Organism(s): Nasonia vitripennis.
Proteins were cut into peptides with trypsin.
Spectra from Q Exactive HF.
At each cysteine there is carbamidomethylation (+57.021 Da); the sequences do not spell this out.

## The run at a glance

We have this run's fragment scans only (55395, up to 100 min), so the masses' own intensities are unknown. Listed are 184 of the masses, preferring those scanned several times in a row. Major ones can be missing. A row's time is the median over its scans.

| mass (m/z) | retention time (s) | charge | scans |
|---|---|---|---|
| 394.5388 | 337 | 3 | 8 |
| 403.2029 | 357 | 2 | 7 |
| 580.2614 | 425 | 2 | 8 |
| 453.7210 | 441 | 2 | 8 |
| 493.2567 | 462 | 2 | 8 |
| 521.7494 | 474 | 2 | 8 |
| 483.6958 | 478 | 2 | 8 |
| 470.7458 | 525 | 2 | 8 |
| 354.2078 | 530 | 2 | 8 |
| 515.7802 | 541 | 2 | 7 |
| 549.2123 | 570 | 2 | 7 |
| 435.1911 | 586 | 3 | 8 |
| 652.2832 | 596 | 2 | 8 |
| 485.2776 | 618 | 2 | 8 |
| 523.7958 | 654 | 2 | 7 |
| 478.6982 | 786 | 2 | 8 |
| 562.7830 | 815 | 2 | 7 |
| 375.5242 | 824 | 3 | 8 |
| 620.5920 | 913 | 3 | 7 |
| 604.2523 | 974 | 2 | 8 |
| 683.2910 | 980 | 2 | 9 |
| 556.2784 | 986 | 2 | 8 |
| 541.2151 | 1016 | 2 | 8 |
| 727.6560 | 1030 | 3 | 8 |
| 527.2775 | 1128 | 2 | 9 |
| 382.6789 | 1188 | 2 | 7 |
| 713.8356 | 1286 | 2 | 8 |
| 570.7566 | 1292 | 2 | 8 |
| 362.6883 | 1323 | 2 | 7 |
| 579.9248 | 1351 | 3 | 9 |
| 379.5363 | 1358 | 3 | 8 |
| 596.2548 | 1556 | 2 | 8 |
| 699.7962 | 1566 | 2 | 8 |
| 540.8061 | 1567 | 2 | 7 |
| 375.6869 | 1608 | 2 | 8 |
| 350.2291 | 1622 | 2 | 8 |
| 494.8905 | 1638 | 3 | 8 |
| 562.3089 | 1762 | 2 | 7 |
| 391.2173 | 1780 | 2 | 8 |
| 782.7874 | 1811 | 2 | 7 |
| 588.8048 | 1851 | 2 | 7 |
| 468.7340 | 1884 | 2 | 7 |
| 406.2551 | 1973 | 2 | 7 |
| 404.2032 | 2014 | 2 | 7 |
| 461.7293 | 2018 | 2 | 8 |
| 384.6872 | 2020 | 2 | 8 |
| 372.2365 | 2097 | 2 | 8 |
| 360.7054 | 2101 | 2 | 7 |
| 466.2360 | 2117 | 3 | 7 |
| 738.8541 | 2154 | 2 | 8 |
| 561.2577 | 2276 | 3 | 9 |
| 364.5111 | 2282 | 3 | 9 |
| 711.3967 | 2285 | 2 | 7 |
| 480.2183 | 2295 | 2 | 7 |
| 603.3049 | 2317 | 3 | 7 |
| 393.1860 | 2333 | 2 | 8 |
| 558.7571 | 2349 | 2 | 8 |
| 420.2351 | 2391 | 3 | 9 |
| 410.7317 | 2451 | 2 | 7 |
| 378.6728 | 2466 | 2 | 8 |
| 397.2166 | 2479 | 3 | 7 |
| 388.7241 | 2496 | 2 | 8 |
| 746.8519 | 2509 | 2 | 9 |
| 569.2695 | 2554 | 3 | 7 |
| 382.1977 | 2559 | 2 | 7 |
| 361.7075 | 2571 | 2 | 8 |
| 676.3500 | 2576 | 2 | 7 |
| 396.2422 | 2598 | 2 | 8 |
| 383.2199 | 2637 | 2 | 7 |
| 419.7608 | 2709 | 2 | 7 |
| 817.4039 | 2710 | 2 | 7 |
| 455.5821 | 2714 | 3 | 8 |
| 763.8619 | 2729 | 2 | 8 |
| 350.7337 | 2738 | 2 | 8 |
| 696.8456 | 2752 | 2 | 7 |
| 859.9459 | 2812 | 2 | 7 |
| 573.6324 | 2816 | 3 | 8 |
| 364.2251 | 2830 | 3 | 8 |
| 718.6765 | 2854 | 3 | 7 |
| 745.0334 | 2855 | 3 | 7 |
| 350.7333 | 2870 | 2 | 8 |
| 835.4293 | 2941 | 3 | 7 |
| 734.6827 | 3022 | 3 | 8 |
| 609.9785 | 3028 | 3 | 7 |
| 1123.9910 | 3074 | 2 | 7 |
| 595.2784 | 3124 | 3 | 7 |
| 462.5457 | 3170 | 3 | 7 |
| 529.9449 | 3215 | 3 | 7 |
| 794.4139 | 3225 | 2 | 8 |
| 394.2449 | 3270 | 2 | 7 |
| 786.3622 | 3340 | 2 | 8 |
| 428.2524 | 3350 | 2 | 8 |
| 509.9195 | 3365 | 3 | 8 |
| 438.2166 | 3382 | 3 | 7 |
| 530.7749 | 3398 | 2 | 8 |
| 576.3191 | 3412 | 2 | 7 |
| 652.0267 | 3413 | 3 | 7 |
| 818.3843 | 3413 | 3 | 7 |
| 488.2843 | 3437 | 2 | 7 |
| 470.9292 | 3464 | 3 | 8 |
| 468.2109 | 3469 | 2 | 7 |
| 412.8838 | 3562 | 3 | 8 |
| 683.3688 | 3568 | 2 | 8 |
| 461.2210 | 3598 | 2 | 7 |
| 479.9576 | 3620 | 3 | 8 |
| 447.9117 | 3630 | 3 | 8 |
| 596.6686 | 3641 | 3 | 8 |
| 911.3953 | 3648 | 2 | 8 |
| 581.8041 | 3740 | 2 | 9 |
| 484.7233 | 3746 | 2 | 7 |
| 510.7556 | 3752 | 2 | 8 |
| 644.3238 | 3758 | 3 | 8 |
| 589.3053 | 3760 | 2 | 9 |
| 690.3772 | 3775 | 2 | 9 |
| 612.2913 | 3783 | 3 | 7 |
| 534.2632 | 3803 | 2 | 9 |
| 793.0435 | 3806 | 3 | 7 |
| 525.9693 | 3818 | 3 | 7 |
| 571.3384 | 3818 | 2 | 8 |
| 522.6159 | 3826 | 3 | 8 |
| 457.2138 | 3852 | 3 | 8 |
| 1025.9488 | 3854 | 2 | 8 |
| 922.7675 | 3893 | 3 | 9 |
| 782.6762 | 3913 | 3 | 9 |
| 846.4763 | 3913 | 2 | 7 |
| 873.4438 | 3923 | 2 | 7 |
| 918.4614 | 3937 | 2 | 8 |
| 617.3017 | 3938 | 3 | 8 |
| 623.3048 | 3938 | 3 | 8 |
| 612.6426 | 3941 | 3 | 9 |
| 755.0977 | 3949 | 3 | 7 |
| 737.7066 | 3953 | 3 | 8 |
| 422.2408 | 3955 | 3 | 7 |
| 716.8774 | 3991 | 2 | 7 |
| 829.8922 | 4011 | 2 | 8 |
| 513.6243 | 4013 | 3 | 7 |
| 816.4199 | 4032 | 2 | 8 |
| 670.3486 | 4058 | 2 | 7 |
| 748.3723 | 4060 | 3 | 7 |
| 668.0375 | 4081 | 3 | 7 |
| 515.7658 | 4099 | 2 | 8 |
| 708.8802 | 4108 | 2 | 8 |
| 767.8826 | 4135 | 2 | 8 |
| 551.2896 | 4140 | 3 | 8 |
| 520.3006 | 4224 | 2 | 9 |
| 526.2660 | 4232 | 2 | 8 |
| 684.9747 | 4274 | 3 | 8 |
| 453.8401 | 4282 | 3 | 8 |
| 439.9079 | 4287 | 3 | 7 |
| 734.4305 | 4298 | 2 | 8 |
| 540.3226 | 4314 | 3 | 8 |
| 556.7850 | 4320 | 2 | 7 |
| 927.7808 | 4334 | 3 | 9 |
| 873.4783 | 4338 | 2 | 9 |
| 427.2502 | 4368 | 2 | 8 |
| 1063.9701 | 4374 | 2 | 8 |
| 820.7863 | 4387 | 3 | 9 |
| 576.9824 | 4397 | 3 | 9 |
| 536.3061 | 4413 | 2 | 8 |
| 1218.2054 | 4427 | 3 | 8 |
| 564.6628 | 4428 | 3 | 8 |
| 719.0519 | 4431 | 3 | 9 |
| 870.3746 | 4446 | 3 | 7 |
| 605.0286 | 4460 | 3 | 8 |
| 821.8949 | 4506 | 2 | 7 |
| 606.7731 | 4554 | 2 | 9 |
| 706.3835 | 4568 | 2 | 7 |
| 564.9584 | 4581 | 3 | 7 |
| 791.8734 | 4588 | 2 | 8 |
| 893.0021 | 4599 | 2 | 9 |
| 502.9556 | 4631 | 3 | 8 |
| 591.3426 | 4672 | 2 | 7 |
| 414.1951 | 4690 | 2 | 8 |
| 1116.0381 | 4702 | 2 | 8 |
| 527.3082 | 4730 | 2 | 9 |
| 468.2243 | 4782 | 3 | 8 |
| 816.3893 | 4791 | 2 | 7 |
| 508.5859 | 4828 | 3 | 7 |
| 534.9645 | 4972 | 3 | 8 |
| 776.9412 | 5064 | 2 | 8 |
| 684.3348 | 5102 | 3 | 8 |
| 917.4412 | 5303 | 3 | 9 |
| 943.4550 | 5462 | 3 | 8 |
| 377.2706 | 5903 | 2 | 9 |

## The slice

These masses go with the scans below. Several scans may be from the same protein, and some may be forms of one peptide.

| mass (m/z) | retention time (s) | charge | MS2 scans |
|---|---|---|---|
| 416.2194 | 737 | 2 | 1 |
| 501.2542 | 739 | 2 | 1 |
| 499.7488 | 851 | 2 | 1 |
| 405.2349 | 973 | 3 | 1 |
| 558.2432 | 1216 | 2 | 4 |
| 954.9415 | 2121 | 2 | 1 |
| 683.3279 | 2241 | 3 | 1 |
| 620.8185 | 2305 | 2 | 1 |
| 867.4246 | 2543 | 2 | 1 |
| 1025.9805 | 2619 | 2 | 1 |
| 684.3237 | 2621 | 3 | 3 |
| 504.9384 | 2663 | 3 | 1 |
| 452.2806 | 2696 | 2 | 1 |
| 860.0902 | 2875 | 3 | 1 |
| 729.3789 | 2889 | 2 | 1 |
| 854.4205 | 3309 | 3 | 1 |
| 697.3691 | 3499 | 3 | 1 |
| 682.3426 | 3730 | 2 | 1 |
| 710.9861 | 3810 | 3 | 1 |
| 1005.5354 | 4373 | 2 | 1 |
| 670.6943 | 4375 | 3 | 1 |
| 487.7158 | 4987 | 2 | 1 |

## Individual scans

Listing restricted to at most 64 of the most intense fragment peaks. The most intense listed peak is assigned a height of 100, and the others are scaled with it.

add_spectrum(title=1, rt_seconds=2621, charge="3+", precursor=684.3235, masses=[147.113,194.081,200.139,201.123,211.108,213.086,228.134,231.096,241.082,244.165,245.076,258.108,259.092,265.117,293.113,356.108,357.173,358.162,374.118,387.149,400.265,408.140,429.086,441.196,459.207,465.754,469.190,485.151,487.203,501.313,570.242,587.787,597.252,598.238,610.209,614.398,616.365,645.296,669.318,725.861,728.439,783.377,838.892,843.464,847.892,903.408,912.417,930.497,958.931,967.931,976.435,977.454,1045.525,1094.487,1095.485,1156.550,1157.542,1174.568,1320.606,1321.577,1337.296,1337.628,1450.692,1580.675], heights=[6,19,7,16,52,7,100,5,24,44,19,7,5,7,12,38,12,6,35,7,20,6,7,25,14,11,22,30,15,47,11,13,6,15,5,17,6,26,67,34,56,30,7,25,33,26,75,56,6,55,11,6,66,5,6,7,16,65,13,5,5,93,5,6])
Proposed peptide: VQEEDIYEDSDNLTRPK
Confidence: 99%
Ions assigned:
- y1, 147.113
- a2, 200.139
- b2-NH3, 211.108
- b2, 228.134
- int(EE-CO), 231.096
- int(EE-H2O), 241.082
- y2, 244.165
- int(ED), 245.076
- int(QE), 258.108
- int(EE), 259.092
- int(YE-CO), 265.117
- int(YE), 293.113
- int(EED-H2O), 356.108
- b3, 357.173
- int(EDI), 358.162
- int(EED), 374.118
- int(QEE), 387.149
- y3, 400.265
- int(YED), 408.140
- y8(2+), 465.754
- b4-NH3, 469.190
- int(EEDI), 487.203
- y4, 501.313
- y10(2+), 587.787
- y5, 614.398
- y11(2+), 669.318
- y12(2+), 725.861
- y6, 728.439
- y13(2+), 783.377
- y14-H2O(2+), 838.892
- y7, 843.464
- y14(2+), 847.892
- y15-H2O(2+), 903.408
- y15(2+), 912.417
- y8, 930.497
- y16-NH3(2+), 967.931
- y16(2+), 976.435
- y9, 1045.525
- y10-H2O, 1156.550
- y10-NH3, 1157.542
- y10, 1174.568
- y11-NH3, 1320.606
- y11, 1337.628

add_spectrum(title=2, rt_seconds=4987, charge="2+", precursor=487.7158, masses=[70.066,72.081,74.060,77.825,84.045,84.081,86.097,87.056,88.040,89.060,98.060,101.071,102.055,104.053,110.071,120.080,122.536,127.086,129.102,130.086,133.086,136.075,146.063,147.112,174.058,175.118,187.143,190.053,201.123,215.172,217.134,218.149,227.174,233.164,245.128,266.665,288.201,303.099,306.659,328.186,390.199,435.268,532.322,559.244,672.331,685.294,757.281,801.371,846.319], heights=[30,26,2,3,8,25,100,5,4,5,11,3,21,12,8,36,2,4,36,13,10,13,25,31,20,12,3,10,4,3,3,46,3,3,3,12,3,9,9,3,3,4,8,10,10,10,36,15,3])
Proposed peptide: unknown

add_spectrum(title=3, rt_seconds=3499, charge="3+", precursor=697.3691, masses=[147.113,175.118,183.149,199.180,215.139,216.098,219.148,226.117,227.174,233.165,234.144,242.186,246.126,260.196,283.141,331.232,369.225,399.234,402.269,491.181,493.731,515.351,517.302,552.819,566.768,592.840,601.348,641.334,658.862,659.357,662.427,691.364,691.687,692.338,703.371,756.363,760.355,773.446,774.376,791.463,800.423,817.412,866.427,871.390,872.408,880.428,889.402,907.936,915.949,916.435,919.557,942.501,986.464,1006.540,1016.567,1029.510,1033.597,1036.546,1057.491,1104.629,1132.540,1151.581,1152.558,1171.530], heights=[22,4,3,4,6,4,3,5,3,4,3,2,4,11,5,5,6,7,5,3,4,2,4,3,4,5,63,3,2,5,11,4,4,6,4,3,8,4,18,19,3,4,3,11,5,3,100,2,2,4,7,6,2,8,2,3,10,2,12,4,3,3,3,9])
Proposed peptide: EIRPYDDPANKEFLAAIK
Confidence: 99%
Ions assigned:
- y1, 147.113
- a2, 215.139
- y2-H2O, 242.186
- y2, 260.196
- int(PAN), 283.141
- y3, 331.232
- b3, 399.234
- y4, 402.269
- b8(2+), 493.731
- y5, 515.351
- y9(2+), 517.302
- y10(2+), 552.819
- y11-NH3(2+), 592.840
- y11(2+), 601.348
- b5-H2O, 641.334
- y12(2+), 658.862
- b5, 659.357
- y6, 662.427
- p-H2O(3+), 691.364
- p-NH3(3+), 691.687
- b6-H2O, 756.363
- y7-H2O, 773.446
- b6, 774.376
- y7, 791.463
- b7-H2O, 871.390
- b15(2+), 880.428
- b7, 889.402
- b16(2+), 915.949
- y8, 919.557
- b8, 986.464
- y9-NH3, 1016.567
- y9, 1033.597
- b9, 1057.491
- y10, 1104.629
- b10, 1171.530

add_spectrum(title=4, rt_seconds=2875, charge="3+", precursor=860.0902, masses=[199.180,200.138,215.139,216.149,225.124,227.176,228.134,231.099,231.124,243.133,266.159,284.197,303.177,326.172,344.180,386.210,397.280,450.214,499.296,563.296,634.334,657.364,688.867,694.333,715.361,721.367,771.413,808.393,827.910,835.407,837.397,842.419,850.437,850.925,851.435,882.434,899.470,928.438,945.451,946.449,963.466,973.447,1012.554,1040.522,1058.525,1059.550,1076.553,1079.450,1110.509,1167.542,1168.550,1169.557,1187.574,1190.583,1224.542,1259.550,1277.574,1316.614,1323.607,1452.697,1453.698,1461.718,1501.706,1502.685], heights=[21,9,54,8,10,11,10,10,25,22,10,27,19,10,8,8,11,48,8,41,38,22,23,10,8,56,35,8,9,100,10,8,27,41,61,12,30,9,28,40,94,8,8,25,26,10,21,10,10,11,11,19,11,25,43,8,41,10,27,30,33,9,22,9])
Proposed peptide: ELTEENKTIEEANLQNSAIM[+15.9949]QR picked at isotope +1
Confidence: 99%
Ions assigned:
- int(NL-CO), 200.138
- a2, 215.139
- b2-H2O, 225.124
- int(NL), 228.134
- int(TE), 231.099
- b2, 243.133
- y2, 303.177
- b3-H2O, 326.172
- b3, 344.180
- y3, 450.214
- y4-CH4SO, 499.296
- y4, 563.296
- y5, 634.334
- y6-CH4SO, 657.364
- b12(2+), 694.333
- y6, 721.367
- y7-CH4SO, 771.413
- y14-NH3(2+), 808.393
- y7, 835.407
- y8-CH4SO, 899.470
- b8-NH3, 928.438
- b8, 945.451
- y8-NH3, 946.449
- y8, 963.466
- y9-CH4SO, 1012.554
- b9-H2O, 1040.522
- b9, 1058.525
- y9, 1076.553
- b10-H2O, 1169.557
- b10, 1187.574
- y10, 1190.583
- b11, 1316.614
- b13, 1501.706
- y13-NH3, 1502.685

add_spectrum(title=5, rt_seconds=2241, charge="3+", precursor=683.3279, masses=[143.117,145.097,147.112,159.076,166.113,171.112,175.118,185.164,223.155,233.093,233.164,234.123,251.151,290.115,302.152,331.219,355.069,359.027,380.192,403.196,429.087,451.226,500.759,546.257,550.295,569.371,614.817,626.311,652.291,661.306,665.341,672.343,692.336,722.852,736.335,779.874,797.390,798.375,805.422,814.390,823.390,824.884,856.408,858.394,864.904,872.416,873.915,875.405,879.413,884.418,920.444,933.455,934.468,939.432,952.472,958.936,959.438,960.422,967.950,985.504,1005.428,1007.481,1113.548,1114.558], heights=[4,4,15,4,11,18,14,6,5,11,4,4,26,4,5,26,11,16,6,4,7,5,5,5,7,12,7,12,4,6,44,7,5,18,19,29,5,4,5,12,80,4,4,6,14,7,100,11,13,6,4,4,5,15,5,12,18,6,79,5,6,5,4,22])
Proposed peptide: LGMTSNDTEVVSPSPSDRR
Confidence: 99%
Ions assigned:
- a2, 143.117
- y2(2+), 166.113
- b2, 171.112
- y1, 175.118
- int(MT), 233.093
- int(GMT), 290.115
- b3, 302.152
- y2, 331.219
- b4, 403.196
- y8(2+), 451.226
- y9(2+), 500.759
- y10(2+), 550.295
- y11(2+), 614.817
- y12(2+), 665.341
- y13(2+), 722.852
- y14(2+), 779.874
- y7-NH3, 797.390
- y15-H2O(2+), 814.390
- y15(2+), 823.390
- y16-H2O(2+), 864.904
- y16(2+), 873.915
- y8-NH3, 884.418
- y17(2+), 939.432
- y18-H2O(2+), 958.936
- y18-NH3(2+), 959.438
- y18(2+), 967.950

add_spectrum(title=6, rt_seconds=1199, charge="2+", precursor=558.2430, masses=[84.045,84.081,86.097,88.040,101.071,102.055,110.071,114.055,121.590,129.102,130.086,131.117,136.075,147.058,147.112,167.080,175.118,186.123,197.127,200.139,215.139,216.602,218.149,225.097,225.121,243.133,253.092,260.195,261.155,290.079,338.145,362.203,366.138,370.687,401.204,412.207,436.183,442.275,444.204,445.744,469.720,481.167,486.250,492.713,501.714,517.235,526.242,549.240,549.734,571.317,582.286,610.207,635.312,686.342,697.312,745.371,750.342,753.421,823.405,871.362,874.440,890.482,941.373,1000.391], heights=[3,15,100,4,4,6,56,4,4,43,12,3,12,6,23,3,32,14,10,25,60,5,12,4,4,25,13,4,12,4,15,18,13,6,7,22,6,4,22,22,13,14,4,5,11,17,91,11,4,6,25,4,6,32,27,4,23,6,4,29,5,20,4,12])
Proposed peptide: [+42.0106]-ADHDEM[+15.9949]IAR
Confidence: 99%
Ions assigned:
- imm(E-H2O), 84.045
- imm(L/I), 86.097
- imm(D), 88.040
- imm(E), 102.055
- imm(H), 110.071
- b1, 114.055
- y1, 175.118
- a3, 338.145
- b3, 366.138
- y7-CH4SO(2+), 412.207
- y4-CH4SO, 442.275
- y7(2+), 444.204
- y8-CH4SO(2+), 469.720
- b4, 481.167
- y8-H2O(2+), 492.713
- y8(2+), 501.714
- p-CH4SO(2+), 526.242
- p-H2O(2+), 549.240
- p-NH3(2+), 549.734
- y5-CH4SO, 571.317
- b5, 610.207
- y5, 635.312
- y6-CH4SO, 686.342
- y6, 750.342
- y7-CH4SO, 823.405
- b8, 941.373

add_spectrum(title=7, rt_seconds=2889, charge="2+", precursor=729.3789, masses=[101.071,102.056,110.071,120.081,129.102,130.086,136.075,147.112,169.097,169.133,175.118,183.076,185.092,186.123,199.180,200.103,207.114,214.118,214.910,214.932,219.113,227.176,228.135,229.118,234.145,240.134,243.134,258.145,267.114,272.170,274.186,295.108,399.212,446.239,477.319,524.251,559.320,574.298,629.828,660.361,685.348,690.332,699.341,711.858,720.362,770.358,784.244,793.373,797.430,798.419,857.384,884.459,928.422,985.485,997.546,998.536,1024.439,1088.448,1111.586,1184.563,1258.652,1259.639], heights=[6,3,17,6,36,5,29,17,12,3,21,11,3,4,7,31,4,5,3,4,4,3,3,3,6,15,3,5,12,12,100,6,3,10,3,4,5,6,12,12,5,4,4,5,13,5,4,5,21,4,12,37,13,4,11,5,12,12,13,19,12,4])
Proposed peptide: AQFNLSHTIGDVR
Confidence: 99%
Ions assigned:
- imm(Q), 101.071
- imm(H), 110.071
- imm(F), 120.081
- y1, 175.118
- b2-NH3, 183.076
- b2, 200.103
- int(NL), 228.135
- y2, 274.186
- y7(2+), 399.212
- y4, 446.239
- y5, 559.320
- b5, 574.298
- y11(2+), 629.828
- y6, 660.361
- y12-NH3(2+), 685.348
- p-H2O(2+), 720.362
- y7, 797.430
- y8, 884.459
- y9, 997.546
- y10, 1111.586
- b11, 1184.563
- y11, 1258.652
Further peaks fit a co-eluting peptide: VSALCASGYM[+15.9949]DIR (2+, m/z 729.84): b3 258.145, y7 857.384, y8 928.422, y9 1088.448

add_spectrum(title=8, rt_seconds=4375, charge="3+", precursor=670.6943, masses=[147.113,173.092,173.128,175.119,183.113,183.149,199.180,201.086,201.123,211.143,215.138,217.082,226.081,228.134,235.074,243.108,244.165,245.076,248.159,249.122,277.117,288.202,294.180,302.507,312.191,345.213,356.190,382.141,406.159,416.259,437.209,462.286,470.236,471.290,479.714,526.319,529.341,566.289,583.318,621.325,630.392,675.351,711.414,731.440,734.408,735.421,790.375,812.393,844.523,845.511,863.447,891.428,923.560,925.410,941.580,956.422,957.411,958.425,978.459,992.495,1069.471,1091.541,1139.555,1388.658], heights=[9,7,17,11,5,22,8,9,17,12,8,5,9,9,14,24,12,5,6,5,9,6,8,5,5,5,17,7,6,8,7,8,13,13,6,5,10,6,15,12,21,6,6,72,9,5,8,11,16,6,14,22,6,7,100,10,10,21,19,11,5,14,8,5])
Proposed peptide: NQLNLNDEQPLTTIQIR
Confidence: 99%
Ions assigned:
- y1, 175.119
- int(PL-CO), 183.149
- int(PL), 211.143
- int(LT), 215.138
- int(DE-CO), 217.082
- b2-NH3, 226.081
- int(LN), 228.134
- b2, 243.108
- int(DE), 245.076
- y2, 288.202
- int(PLT-H2O), 294.180
- int(PLT), 312.191
- b3, 356.190
- y3, 416.259
- y8-H2O(2+), 462.286
- b4, 470.236
- y8(2+), 471.290
- y9-H2O(2+), 526.319
- y4, 529.341
- b5-NH3, 566.289
- b5, 583.318
- y5, 630.392
- y6, 731.440
- b7, 812.393
- y7, 844.523
- y8-H2O, 923.560
- y8, 941.580
- b9, 1069.471

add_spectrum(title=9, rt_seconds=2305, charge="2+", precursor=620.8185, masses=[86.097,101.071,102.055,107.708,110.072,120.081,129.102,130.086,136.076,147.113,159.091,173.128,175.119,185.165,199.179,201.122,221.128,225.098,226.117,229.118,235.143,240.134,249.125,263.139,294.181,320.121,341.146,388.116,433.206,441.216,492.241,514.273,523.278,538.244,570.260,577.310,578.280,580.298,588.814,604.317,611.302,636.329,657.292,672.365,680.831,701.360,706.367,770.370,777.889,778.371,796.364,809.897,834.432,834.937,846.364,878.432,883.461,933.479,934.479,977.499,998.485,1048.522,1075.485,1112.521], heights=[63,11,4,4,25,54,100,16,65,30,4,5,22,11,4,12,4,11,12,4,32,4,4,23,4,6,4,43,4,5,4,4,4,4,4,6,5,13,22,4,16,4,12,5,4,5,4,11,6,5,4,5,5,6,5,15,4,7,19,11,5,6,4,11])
Proposed peptide: KNDIITDM[+15.9949]FK
Confidence: 99%
Ions assigned:
- imm(L/I), 86.097
- imm(F), 120.081
- y1-H2O, 129.102
- y1-NH3, 130.086
- y1, 147.113
- b2-NH3, 226.117
- y2, 294.181
- b3-NH3, 341.146
- y3, 441.216
- p-CH4SO(2+), 588.814
- y5, 657.292
- y6, 770.370
- y7, 883.461
- y8, 998.485
- y9, 1112.521

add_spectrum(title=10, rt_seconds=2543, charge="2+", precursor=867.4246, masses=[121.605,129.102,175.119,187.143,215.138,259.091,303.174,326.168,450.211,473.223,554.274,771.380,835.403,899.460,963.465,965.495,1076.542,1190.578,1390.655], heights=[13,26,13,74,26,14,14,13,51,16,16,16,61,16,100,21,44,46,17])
Proposed peptide: TIEEANLQNSAIM[+15.9949]QR
Confidence: 99%
Ions assigned:
- y1, 175.119
- a2, 187.143
- b2, 215.138
- int(EE), 259.091
- y2, 303.174
- b3-H2O, 326.168
- y3, 450.211
- b4, 473.223
- b7, 771.380
- y7, 835.403
- b8, 899.460
- y8, 963.465
- y9, 1076.542
- y10, 1190.578
- y12, 1390.655

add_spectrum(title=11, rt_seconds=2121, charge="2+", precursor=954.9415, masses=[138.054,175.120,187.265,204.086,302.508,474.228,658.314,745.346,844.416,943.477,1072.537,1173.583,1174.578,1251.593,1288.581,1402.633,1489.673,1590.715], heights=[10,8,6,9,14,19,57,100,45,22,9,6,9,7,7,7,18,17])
Proposed peptide: LGM[+15.9949]TSNDTEVVSPSPSDR picked at isotope +1
Confidence: 99%
Ions assigned:
- y1, 175.120
- y4, 474.228
- y6, 658.314
- y7, 745.346
- y8, 844.416
- y9, 943.477
- y10, 1072.537
- y11, 1173.583
- y11 iso1, 1174.578
- y12, 1288.581
- y13, 1402.633
- y14, 1489.673
- y15, 1590.715

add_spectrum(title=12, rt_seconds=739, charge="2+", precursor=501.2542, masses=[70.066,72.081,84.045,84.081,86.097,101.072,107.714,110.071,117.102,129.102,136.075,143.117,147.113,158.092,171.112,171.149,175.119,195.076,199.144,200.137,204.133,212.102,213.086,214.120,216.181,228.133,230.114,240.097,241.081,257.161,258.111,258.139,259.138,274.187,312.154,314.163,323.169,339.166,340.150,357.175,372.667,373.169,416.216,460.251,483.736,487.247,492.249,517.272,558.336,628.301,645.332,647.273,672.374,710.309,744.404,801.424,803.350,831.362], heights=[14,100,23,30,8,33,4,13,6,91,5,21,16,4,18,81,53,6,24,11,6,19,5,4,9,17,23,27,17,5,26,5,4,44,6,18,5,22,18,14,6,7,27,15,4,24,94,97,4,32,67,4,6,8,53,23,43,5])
Proposed peptide: QEVQGGEVR
Confidence: 99%
Ions assigned:
- imm(V), 72.081
- imm(E-H2O), 84.045
- a1, 101.072
- y1-NH3, 158.092
- y1, 175.119
- int(VQ-CO), 200.137
- int(VQ), 228.133
- a2, 230.114
- b2-H2O, 240.097
- b2-NH3, 241.081
- y2-NH3, 257.161
- b2, 258.111
- y5(2+), 259.138
- y2, 274.187
- y6-H2O(2+), 314.163
- y6(2+), 323.169
- b3-H2O, 339.166
- b3-NH3, 340.150
- b3, 357.175
- y4, 460.251
- p-H2O(2+), 492.249
- y5, 517.272
- y6-NH3, 628.301
- y6, 645.332
- b7-H2O, 710.309
- y7, 744.404

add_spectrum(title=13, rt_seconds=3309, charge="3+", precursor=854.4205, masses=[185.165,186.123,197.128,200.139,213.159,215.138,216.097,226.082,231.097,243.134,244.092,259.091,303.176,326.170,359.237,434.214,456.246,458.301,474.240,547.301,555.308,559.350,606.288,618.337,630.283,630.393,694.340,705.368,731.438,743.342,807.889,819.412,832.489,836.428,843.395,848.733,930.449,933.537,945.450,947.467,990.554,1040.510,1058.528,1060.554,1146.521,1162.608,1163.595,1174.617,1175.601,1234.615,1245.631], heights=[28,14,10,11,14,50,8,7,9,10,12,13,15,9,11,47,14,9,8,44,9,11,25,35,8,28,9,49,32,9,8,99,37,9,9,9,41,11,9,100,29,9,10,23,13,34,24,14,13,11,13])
Proposed peptide: ELTEENKTIEEANLQNSAIMQR
Confidence: 99%
Ions assigned:
- a2, 215.138
- int(EN-CO), 216.097
- int(EN-H2O), 226.082
- int(TE), 231.097
- b2, 243.134
- int(EN), 244.092
- int(EE), 259.091
- y2, 303.176
- b3-H2O, 326.170
- y3, 434.214
- y8(2+), 474.240
- y4, 547.301
- y5, 618.337
- y6, 705.368
- b14(2+), 807.889
- y7, 819.412
- y8-NH3, 930.449
- b8, 945.450
- y8, 947.467
- b9, 1058.528
- y9, 1060.554
- y11, 1245.631

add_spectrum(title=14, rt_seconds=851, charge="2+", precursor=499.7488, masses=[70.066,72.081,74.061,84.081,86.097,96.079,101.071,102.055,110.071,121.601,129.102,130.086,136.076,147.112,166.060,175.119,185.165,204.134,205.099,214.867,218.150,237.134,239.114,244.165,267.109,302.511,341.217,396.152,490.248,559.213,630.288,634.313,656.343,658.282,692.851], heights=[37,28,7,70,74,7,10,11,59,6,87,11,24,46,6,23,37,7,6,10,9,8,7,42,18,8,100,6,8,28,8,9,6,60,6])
Proposed peptide: HEEYVPPK
Confidence: 99%
Ions assigned:
- imm(P), 70.066
- imm(V), 72.081
- imm(K-NH3), 84.081
- imm(E), 102.055
- imm(H), 110.071
- y1-H2O, 129.102
- y1-NH3, 130.086
- imm(Y), 136.076
- y1, 147.112
- a2, 239.114
- y2, 244.165
- b2, 267.109
- y3, 341.217
- b3, 396.152
- b4, 559.213
- a5, 630.288
- b5, 658.282

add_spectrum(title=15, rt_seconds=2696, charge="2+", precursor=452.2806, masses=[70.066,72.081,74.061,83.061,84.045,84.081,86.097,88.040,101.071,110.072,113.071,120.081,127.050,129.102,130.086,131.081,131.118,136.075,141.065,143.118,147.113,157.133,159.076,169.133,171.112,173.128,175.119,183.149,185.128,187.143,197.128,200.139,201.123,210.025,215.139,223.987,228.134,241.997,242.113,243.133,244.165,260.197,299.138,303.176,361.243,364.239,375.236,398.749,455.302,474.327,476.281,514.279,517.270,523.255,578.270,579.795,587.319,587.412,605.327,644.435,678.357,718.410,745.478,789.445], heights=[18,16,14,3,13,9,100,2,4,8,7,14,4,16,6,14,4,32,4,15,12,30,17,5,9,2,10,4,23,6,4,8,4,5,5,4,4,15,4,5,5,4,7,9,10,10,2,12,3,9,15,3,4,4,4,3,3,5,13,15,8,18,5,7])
Proposed peptide: ASTGLITLK
Confidence: 99%
Ions assigned:
- imm(T), 74.061
- imm(K-NH3), 84.081
- imm(L/I), 86.097
- y1-H2O, 129.102
- y1-NH3, 130.086
- a2, 131.081
- b2-H2O, 141.065
- y1, 147.113
- b2, 159.076
- b3-H2O, 242.113
- y2, 260.197
- b4-H2O, 299.138
- y3, 361.243
- y7-H2O(2+), 364.239
- y4, 474.327
- y5, 587.412
- y6, 644.435
- y7, 745.478
Further peaks fit a co-eluting peptide: IALETSLR (2+, m/z 451.77): y1 175.119, b2 185.128, y3 375.236, y4 476.281, y5 605.327, y6 718.410, y7 789.445

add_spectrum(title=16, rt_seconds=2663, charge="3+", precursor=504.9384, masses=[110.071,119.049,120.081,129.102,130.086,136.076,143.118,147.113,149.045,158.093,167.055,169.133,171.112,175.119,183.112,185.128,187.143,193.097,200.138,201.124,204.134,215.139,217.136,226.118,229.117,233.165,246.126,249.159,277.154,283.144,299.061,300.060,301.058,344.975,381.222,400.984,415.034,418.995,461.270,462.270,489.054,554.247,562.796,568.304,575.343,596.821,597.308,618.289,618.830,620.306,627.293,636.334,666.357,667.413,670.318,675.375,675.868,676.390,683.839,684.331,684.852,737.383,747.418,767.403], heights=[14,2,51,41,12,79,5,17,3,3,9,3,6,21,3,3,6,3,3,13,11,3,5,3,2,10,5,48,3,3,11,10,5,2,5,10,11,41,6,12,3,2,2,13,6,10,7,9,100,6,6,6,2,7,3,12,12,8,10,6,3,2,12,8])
Proposed peptide: YITTMRPQYALR
Confidence: 90%
Ions assigned:
- imm(Y), 136.076
- y1-NH3, 158.093
- y1, 175.119
- a2, 249.159
- b2, 277.154
- y9(2+), 568.304
- y10(2+), 618.830
- y11-H2O(2+), 666.357
- y11(2+), 675.375
- y6, 747.418

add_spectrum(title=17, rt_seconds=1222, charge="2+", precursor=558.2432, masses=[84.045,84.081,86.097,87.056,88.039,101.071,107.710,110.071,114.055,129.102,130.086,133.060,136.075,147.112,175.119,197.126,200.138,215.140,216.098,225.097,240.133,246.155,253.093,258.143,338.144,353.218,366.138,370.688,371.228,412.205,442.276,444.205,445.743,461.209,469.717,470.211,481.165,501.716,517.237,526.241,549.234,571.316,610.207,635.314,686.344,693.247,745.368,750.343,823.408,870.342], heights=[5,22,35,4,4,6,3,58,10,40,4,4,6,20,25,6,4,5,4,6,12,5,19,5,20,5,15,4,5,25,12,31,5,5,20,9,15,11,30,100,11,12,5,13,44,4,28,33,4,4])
Same precursor as scan 6 and at about the same time. Recurring here: scan 6's b3, b4, b5, y1, y5, y6, y7(2+) and y8(2+).
Proposed peptide: [+42.0106]-ADHDEM[+15.9949]IAR
Confidence: 99%
Ions assigned:
- imm(E-H2O), 84.045
- imm(L/I), 86.097
- imm(D), 88.039
- imm(H), 110.071
- b1, 114.055
- y1, 175.119
- y2, 246.155
- a3, 338.144
- b3, 366.138
- y7-CH4SO(2+), 412.205
- y4-CH4SO, 442.276
- y7(2+), 444.205
- y8-CH4SO(2+), 469.717
- b4, 481.165
- y8(2+), 501.716
- p-CH4SO(2+), 526.241
- p-H2O(2+), 549.234
- y5-CH4SO, 571.316
- b5, 610.207
- y5, 635.314
- y6-CH4SO, 686.344
- b6-CH4SO, 693.247
- y6, 750.343
- y7-CH4SO, 823.408

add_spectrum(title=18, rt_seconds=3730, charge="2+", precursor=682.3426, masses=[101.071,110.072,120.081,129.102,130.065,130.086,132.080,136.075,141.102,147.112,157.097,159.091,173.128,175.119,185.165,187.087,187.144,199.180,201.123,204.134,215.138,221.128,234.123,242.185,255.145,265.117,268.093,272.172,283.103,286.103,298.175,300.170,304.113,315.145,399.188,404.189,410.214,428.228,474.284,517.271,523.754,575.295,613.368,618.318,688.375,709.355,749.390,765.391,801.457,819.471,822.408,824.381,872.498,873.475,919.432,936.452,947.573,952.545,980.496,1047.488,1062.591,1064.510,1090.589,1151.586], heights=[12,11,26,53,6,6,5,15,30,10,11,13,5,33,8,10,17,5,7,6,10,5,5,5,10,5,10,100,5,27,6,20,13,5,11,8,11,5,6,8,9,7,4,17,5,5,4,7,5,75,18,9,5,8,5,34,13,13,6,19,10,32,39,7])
Proposed peptide: LWQNGFTINDR
Confidence: 99%
Ions assigned:
- imm(Q), 101.071
- imm(F), 120.081
- imm(W), 159.091
- y1, 175.119
- a2, 272.172
- b2, 300.170
- y3, 404.189
- b3-H2O, 410.214
- b3, 428.228
- y4, 517.271
- y9-H2O(2+), 523.754
- y5, 618.318
- y6, 765.391
- y7, 822.408
- y8-NH3, 919.432
- y8, 936.452
- y9-NH3, 1047.488
- y9, 1064.510
Further peaks fit a co-eluting peptide: GVADFAIIHYAGK (2+, m/z 681.36): y1 147.112, b2 157.097, y2 204.134, y5 575.295, y6 688.375, y7 801.457, y8 872.498

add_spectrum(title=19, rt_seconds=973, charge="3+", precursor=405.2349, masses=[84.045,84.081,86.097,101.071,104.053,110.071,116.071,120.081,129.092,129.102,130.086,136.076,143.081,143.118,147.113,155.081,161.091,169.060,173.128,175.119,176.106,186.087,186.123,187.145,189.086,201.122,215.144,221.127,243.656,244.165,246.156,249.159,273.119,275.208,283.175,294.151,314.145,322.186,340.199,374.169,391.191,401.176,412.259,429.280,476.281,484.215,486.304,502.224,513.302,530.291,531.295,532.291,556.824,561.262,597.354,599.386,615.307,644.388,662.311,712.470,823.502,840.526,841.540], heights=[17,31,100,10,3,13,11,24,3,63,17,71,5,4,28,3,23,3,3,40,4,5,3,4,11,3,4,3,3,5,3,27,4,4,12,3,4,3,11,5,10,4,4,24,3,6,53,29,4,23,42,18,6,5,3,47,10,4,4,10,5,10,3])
Proposed peptide: TSGQQILGPGKK
Confidence: 99%
Ions assigned:
- imm(Q-NH3), 84.045
- imm(K-NH3), 84.081
- imm(L/I), 86.097
- imm(Q), 101.071
- y1-H2O, 129.102
- y1-NH3, 130.086
- y1, 147.113
- int(GP), 155.081
- a2, 161.091
- int(GQ), 186.087
- int(GK), 186.123
- b2, 189.086
- y4(2+), 215.144
- y5(2+), 243.656
- int(SGQ), 273.119
- y2, 275.208
- int(PGK), 283.175
- int(GQQ), 314.145
- int(GPGK), 340.199
- b4, 374.169
- int(SGQQ), 401.176
- y4-NH3, 412.259
- y4, 429.280
- y9-NH3(2+), 476.281
- b5-H2O, 484.215
- y5, 486.304
- b5, 502.224
- y10(2+), 513.302
- y11(2+), 556.824
- y6, 599.386
- b6, 615.307
- y7, 712.470
- y8-NH3, 823.502
- y8, 840.526

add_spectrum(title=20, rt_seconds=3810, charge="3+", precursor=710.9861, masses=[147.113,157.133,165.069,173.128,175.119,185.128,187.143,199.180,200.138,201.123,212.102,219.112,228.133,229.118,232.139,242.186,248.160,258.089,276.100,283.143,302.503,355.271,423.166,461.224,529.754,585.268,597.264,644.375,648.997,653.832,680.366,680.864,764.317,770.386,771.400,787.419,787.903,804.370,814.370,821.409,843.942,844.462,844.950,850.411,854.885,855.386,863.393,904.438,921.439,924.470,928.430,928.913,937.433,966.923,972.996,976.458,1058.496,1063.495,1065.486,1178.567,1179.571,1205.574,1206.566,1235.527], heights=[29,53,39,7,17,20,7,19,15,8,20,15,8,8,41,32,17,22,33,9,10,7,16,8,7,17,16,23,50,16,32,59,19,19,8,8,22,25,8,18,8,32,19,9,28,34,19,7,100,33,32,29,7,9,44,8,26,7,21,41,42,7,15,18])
Proposed peptide: M[+15.9949]QFTCEIFHPNIYSDGR
Confidence: 99%
Ions assigned:
- y1, 175.119
- b2-CH4SO, 212.102
- y2, 232.139
- b2-H2O, 258.089
- b2, 276.100
- b3, 423.166
- y8(2+), 461.224
- y9(2+), 529.754
- y5, 597.264
- y13(2+), 804.370
- y14(2+), 854.885
- y14(2+) iso1, 855.386
- y8, 921.439
- y15(2+), 928.430
- y9, 1058.496
- y10, 1205.574

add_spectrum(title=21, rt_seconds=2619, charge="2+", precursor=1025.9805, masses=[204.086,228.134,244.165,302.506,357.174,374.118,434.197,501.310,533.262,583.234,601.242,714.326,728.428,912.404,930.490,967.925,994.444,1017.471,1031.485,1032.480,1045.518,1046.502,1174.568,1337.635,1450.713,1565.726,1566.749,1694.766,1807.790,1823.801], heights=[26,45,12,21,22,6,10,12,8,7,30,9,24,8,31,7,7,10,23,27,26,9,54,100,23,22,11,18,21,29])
Same neutral mass as scan 1, in a different charge state and at about the same time. Recurring here: that scan's y2, y4, y6, y8, y9, y10, y11 and y15(2+).
Proposed peptide: VQEEDIYEDSDNLTRPK
Confidence: 99%
Ions assigned:
- b2, 228.134
- y2, 244.165
- b3, 357.174
- int(EED), 374.118
- y4, 501.310
- b5-H2O, 583.234
- b5, 601.242
- b6, 714.326
- y6, 728.428
- y15(2+), 912.404
- y8, 930.490
- y16-NH3(2+), 967.925
- p-NH3(2+), 1017.471
- y9, 1045.518
- y10, 1174.568
- y11, 1337.635
- y12, 1450.713
- y13, 1565.726
- y14, 1694.766
- b15, 1807.790
- y15, 1823.801

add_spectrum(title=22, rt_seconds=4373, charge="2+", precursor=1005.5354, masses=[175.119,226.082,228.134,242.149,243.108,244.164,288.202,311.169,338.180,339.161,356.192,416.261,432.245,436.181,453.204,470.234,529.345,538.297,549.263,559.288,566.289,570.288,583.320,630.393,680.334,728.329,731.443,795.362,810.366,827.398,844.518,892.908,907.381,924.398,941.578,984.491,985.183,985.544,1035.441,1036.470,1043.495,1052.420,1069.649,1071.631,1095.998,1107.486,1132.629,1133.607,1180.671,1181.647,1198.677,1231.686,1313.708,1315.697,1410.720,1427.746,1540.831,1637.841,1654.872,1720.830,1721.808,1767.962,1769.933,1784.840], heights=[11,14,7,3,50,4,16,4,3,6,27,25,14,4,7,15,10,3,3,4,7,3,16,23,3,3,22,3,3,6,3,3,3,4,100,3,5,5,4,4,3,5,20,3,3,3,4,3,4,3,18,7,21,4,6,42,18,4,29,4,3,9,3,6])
Same neutral mass as scan 8, in a different charge state and at about the same time. Shared peaks include scan 8's y1, y2, y3, y4, y5, y6, y7 and y8.
Proposed peptide: NQLNLNDEQPLTTIQIR
Confidence: 99%
Ions assigned:
- y1, 175.119
- b2-NH3, 226.082
- int(LN), 228.134
- int(QL), 242.149
- b2, 243.108
- y2, 288.202
- b3-H2O, 338.180
- b3, 356.192
- y3, 416.261
- b4-NH3, 453.204
- b4, 470.234
- y4, 529.345
- b5-NH3, 566.289
- b5, 583.320
- y5, 630.393
- b6-NH3, 680.334
- y6, 731.443
- b7-NH3, 795.362
- y7, 844.518
- b8-NH3, 924.398
- y8, 941.578
- y10-H2O, 1180.671
- y10-NH3, 1181.647
- y10, 1198.677
- y11, 1313.708
- y12-NH3, 1410.720
- y12, 1427.746
- y13, 1540.831
- y14-NH3, 1637.841
- y14, 1654.872
- y15, 1767.962

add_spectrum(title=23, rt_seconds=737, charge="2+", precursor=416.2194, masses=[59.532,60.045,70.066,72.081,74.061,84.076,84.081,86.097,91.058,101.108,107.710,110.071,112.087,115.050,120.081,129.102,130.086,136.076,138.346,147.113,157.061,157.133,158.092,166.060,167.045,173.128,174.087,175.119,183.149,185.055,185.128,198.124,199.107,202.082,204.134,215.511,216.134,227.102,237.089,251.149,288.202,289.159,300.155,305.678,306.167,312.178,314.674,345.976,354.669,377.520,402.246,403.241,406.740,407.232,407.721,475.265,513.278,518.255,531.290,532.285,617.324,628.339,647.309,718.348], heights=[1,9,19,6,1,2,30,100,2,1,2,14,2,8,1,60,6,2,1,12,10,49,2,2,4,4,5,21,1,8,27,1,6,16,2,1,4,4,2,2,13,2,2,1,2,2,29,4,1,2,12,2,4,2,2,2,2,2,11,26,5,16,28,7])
Proposed peptide: LADGSNVR
Confidence: 99%
Ions assigned:
- imm(S), 60.045
- imm(V), 72.081
- imm(L/I), 86.097
- imm(R-NH3), 112.087
- a2, 157.133
- y1-NH3, 158.092
- int(SN-CO), 174.087
- y1, 175.119
- b2, 185.128
- int(SN), 202.082
- b3, 300.155
- y4, 475.265
- y5, 532.285
- y6, 647.309
- y7, 718.348

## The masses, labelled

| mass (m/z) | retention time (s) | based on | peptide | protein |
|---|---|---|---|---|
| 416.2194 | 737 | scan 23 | LADGSNVR | NSFL1 cofactor p47 (A0A7M7G2F7) |
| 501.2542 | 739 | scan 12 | QEVQGGEVR | NSFL1 cofactor p47 (A0A7M7G2F7) |
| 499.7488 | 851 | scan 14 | HEEYVPPK | NSFL1 cofactor p47 (A0A7M7G2F7) |
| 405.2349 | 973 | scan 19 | TSGQQILGPGKK | NSFL1 cofactor p47 (A0A7M7G2F7) |
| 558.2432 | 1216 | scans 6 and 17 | [+42.0106]-ADHDEM[+15.9949]IAR | NSFL1 cofactor p47 (A0A7M7G2F7) |
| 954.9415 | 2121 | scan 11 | LGM[+15.9949]TSNDTEVVSPSPSDR picked at isotope +1 | NSFL1 cofactor p47 (A0A7M7G2F7) |
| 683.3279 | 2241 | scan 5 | LGMTSNDTEVVSPSPSDRR | NSFL1 cofactor p47 (A0A7M7G2F7) |
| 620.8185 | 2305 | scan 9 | KNDIITDM[+15.9949]FK | NSFL1 cofactor p47 (A0A7M7G2F7) |
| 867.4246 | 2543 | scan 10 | TIEEANLQNSAIM[+15.9949]QR | NSFL1 cofactor p47 (A0A7M7G2F7) |
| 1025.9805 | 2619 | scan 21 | VQEEDIYEDSDNLTRPK | NSFL1 cofactor p47 (A0A7M7G2F7) |
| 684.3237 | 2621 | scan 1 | VQEEDIYEDSDNLTRPK | NSFL1 cofactor p47 (A0A7M7G2F7) |
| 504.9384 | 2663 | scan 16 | YITTMRPQYALR | NSFL1 cofactor p47 (A0A7M7G2F7) |
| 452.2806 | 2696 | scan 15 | ASTGLITLK | NSFL1 cofactor p47 (A0A7M7G2F7) |
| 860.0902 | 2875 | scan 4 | ELTEENKTIEEANLQNSAIM[+15.9949]QR picked at isotope +1 | NSFL1 cofactor p47 (A0A7M7G2F7) |
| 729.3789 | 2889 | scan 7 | AQFNLSHTIGDVR | NSFL1 cofactor p47 (A0A7M7G2F7) |
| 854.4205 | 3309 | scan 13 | ELTEENKTIEEANLQNSAIMQR | NSFL1 cofactor p47 (A0A7M7G2F7) |
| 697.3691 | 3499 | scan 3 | EIRPYDDPANKEFLAAIK | NSFL1 cofactor p47 (A0A7M7G2F7) |
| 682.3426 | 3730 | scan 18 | LWQNGFTINDR | NSFL1 cofactor p47 (A0A7M7G2F7) |
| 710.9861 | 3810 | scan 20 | M[+15.9949]QFTCEIFHPNIYSDGR | Ubiquitin-conjugating enzyme E2 G2 (A0A7M6W8C7) |
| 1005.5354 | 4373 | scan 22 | NQLNLNDEQPLTTIQIR | NSFL1 cofactor p47 (A0A7M7G2F7) |
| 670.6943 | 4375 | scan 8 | NQLNLNDEQPLTTIQIR | NSFL1 cofactor p47 (A0A7M7G2F7) |
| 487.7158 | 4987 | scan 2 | unknown | - |

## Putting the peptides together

- Scans 1, 3, 4, 5, 6, 7, 8, 9, 10, 11, 12, 13, 14, 15, 16, 17, 18, 19, 21, 22 and 23: 17 peptides of NSFL1 cofactor p47 (100116785, A0A7M7G2F7). These scans cover residues 2-10, 59-75, 123-143, 172-228, 238-246, 254-261, 302-339, 341-352 and 364-385 of its 387 residues.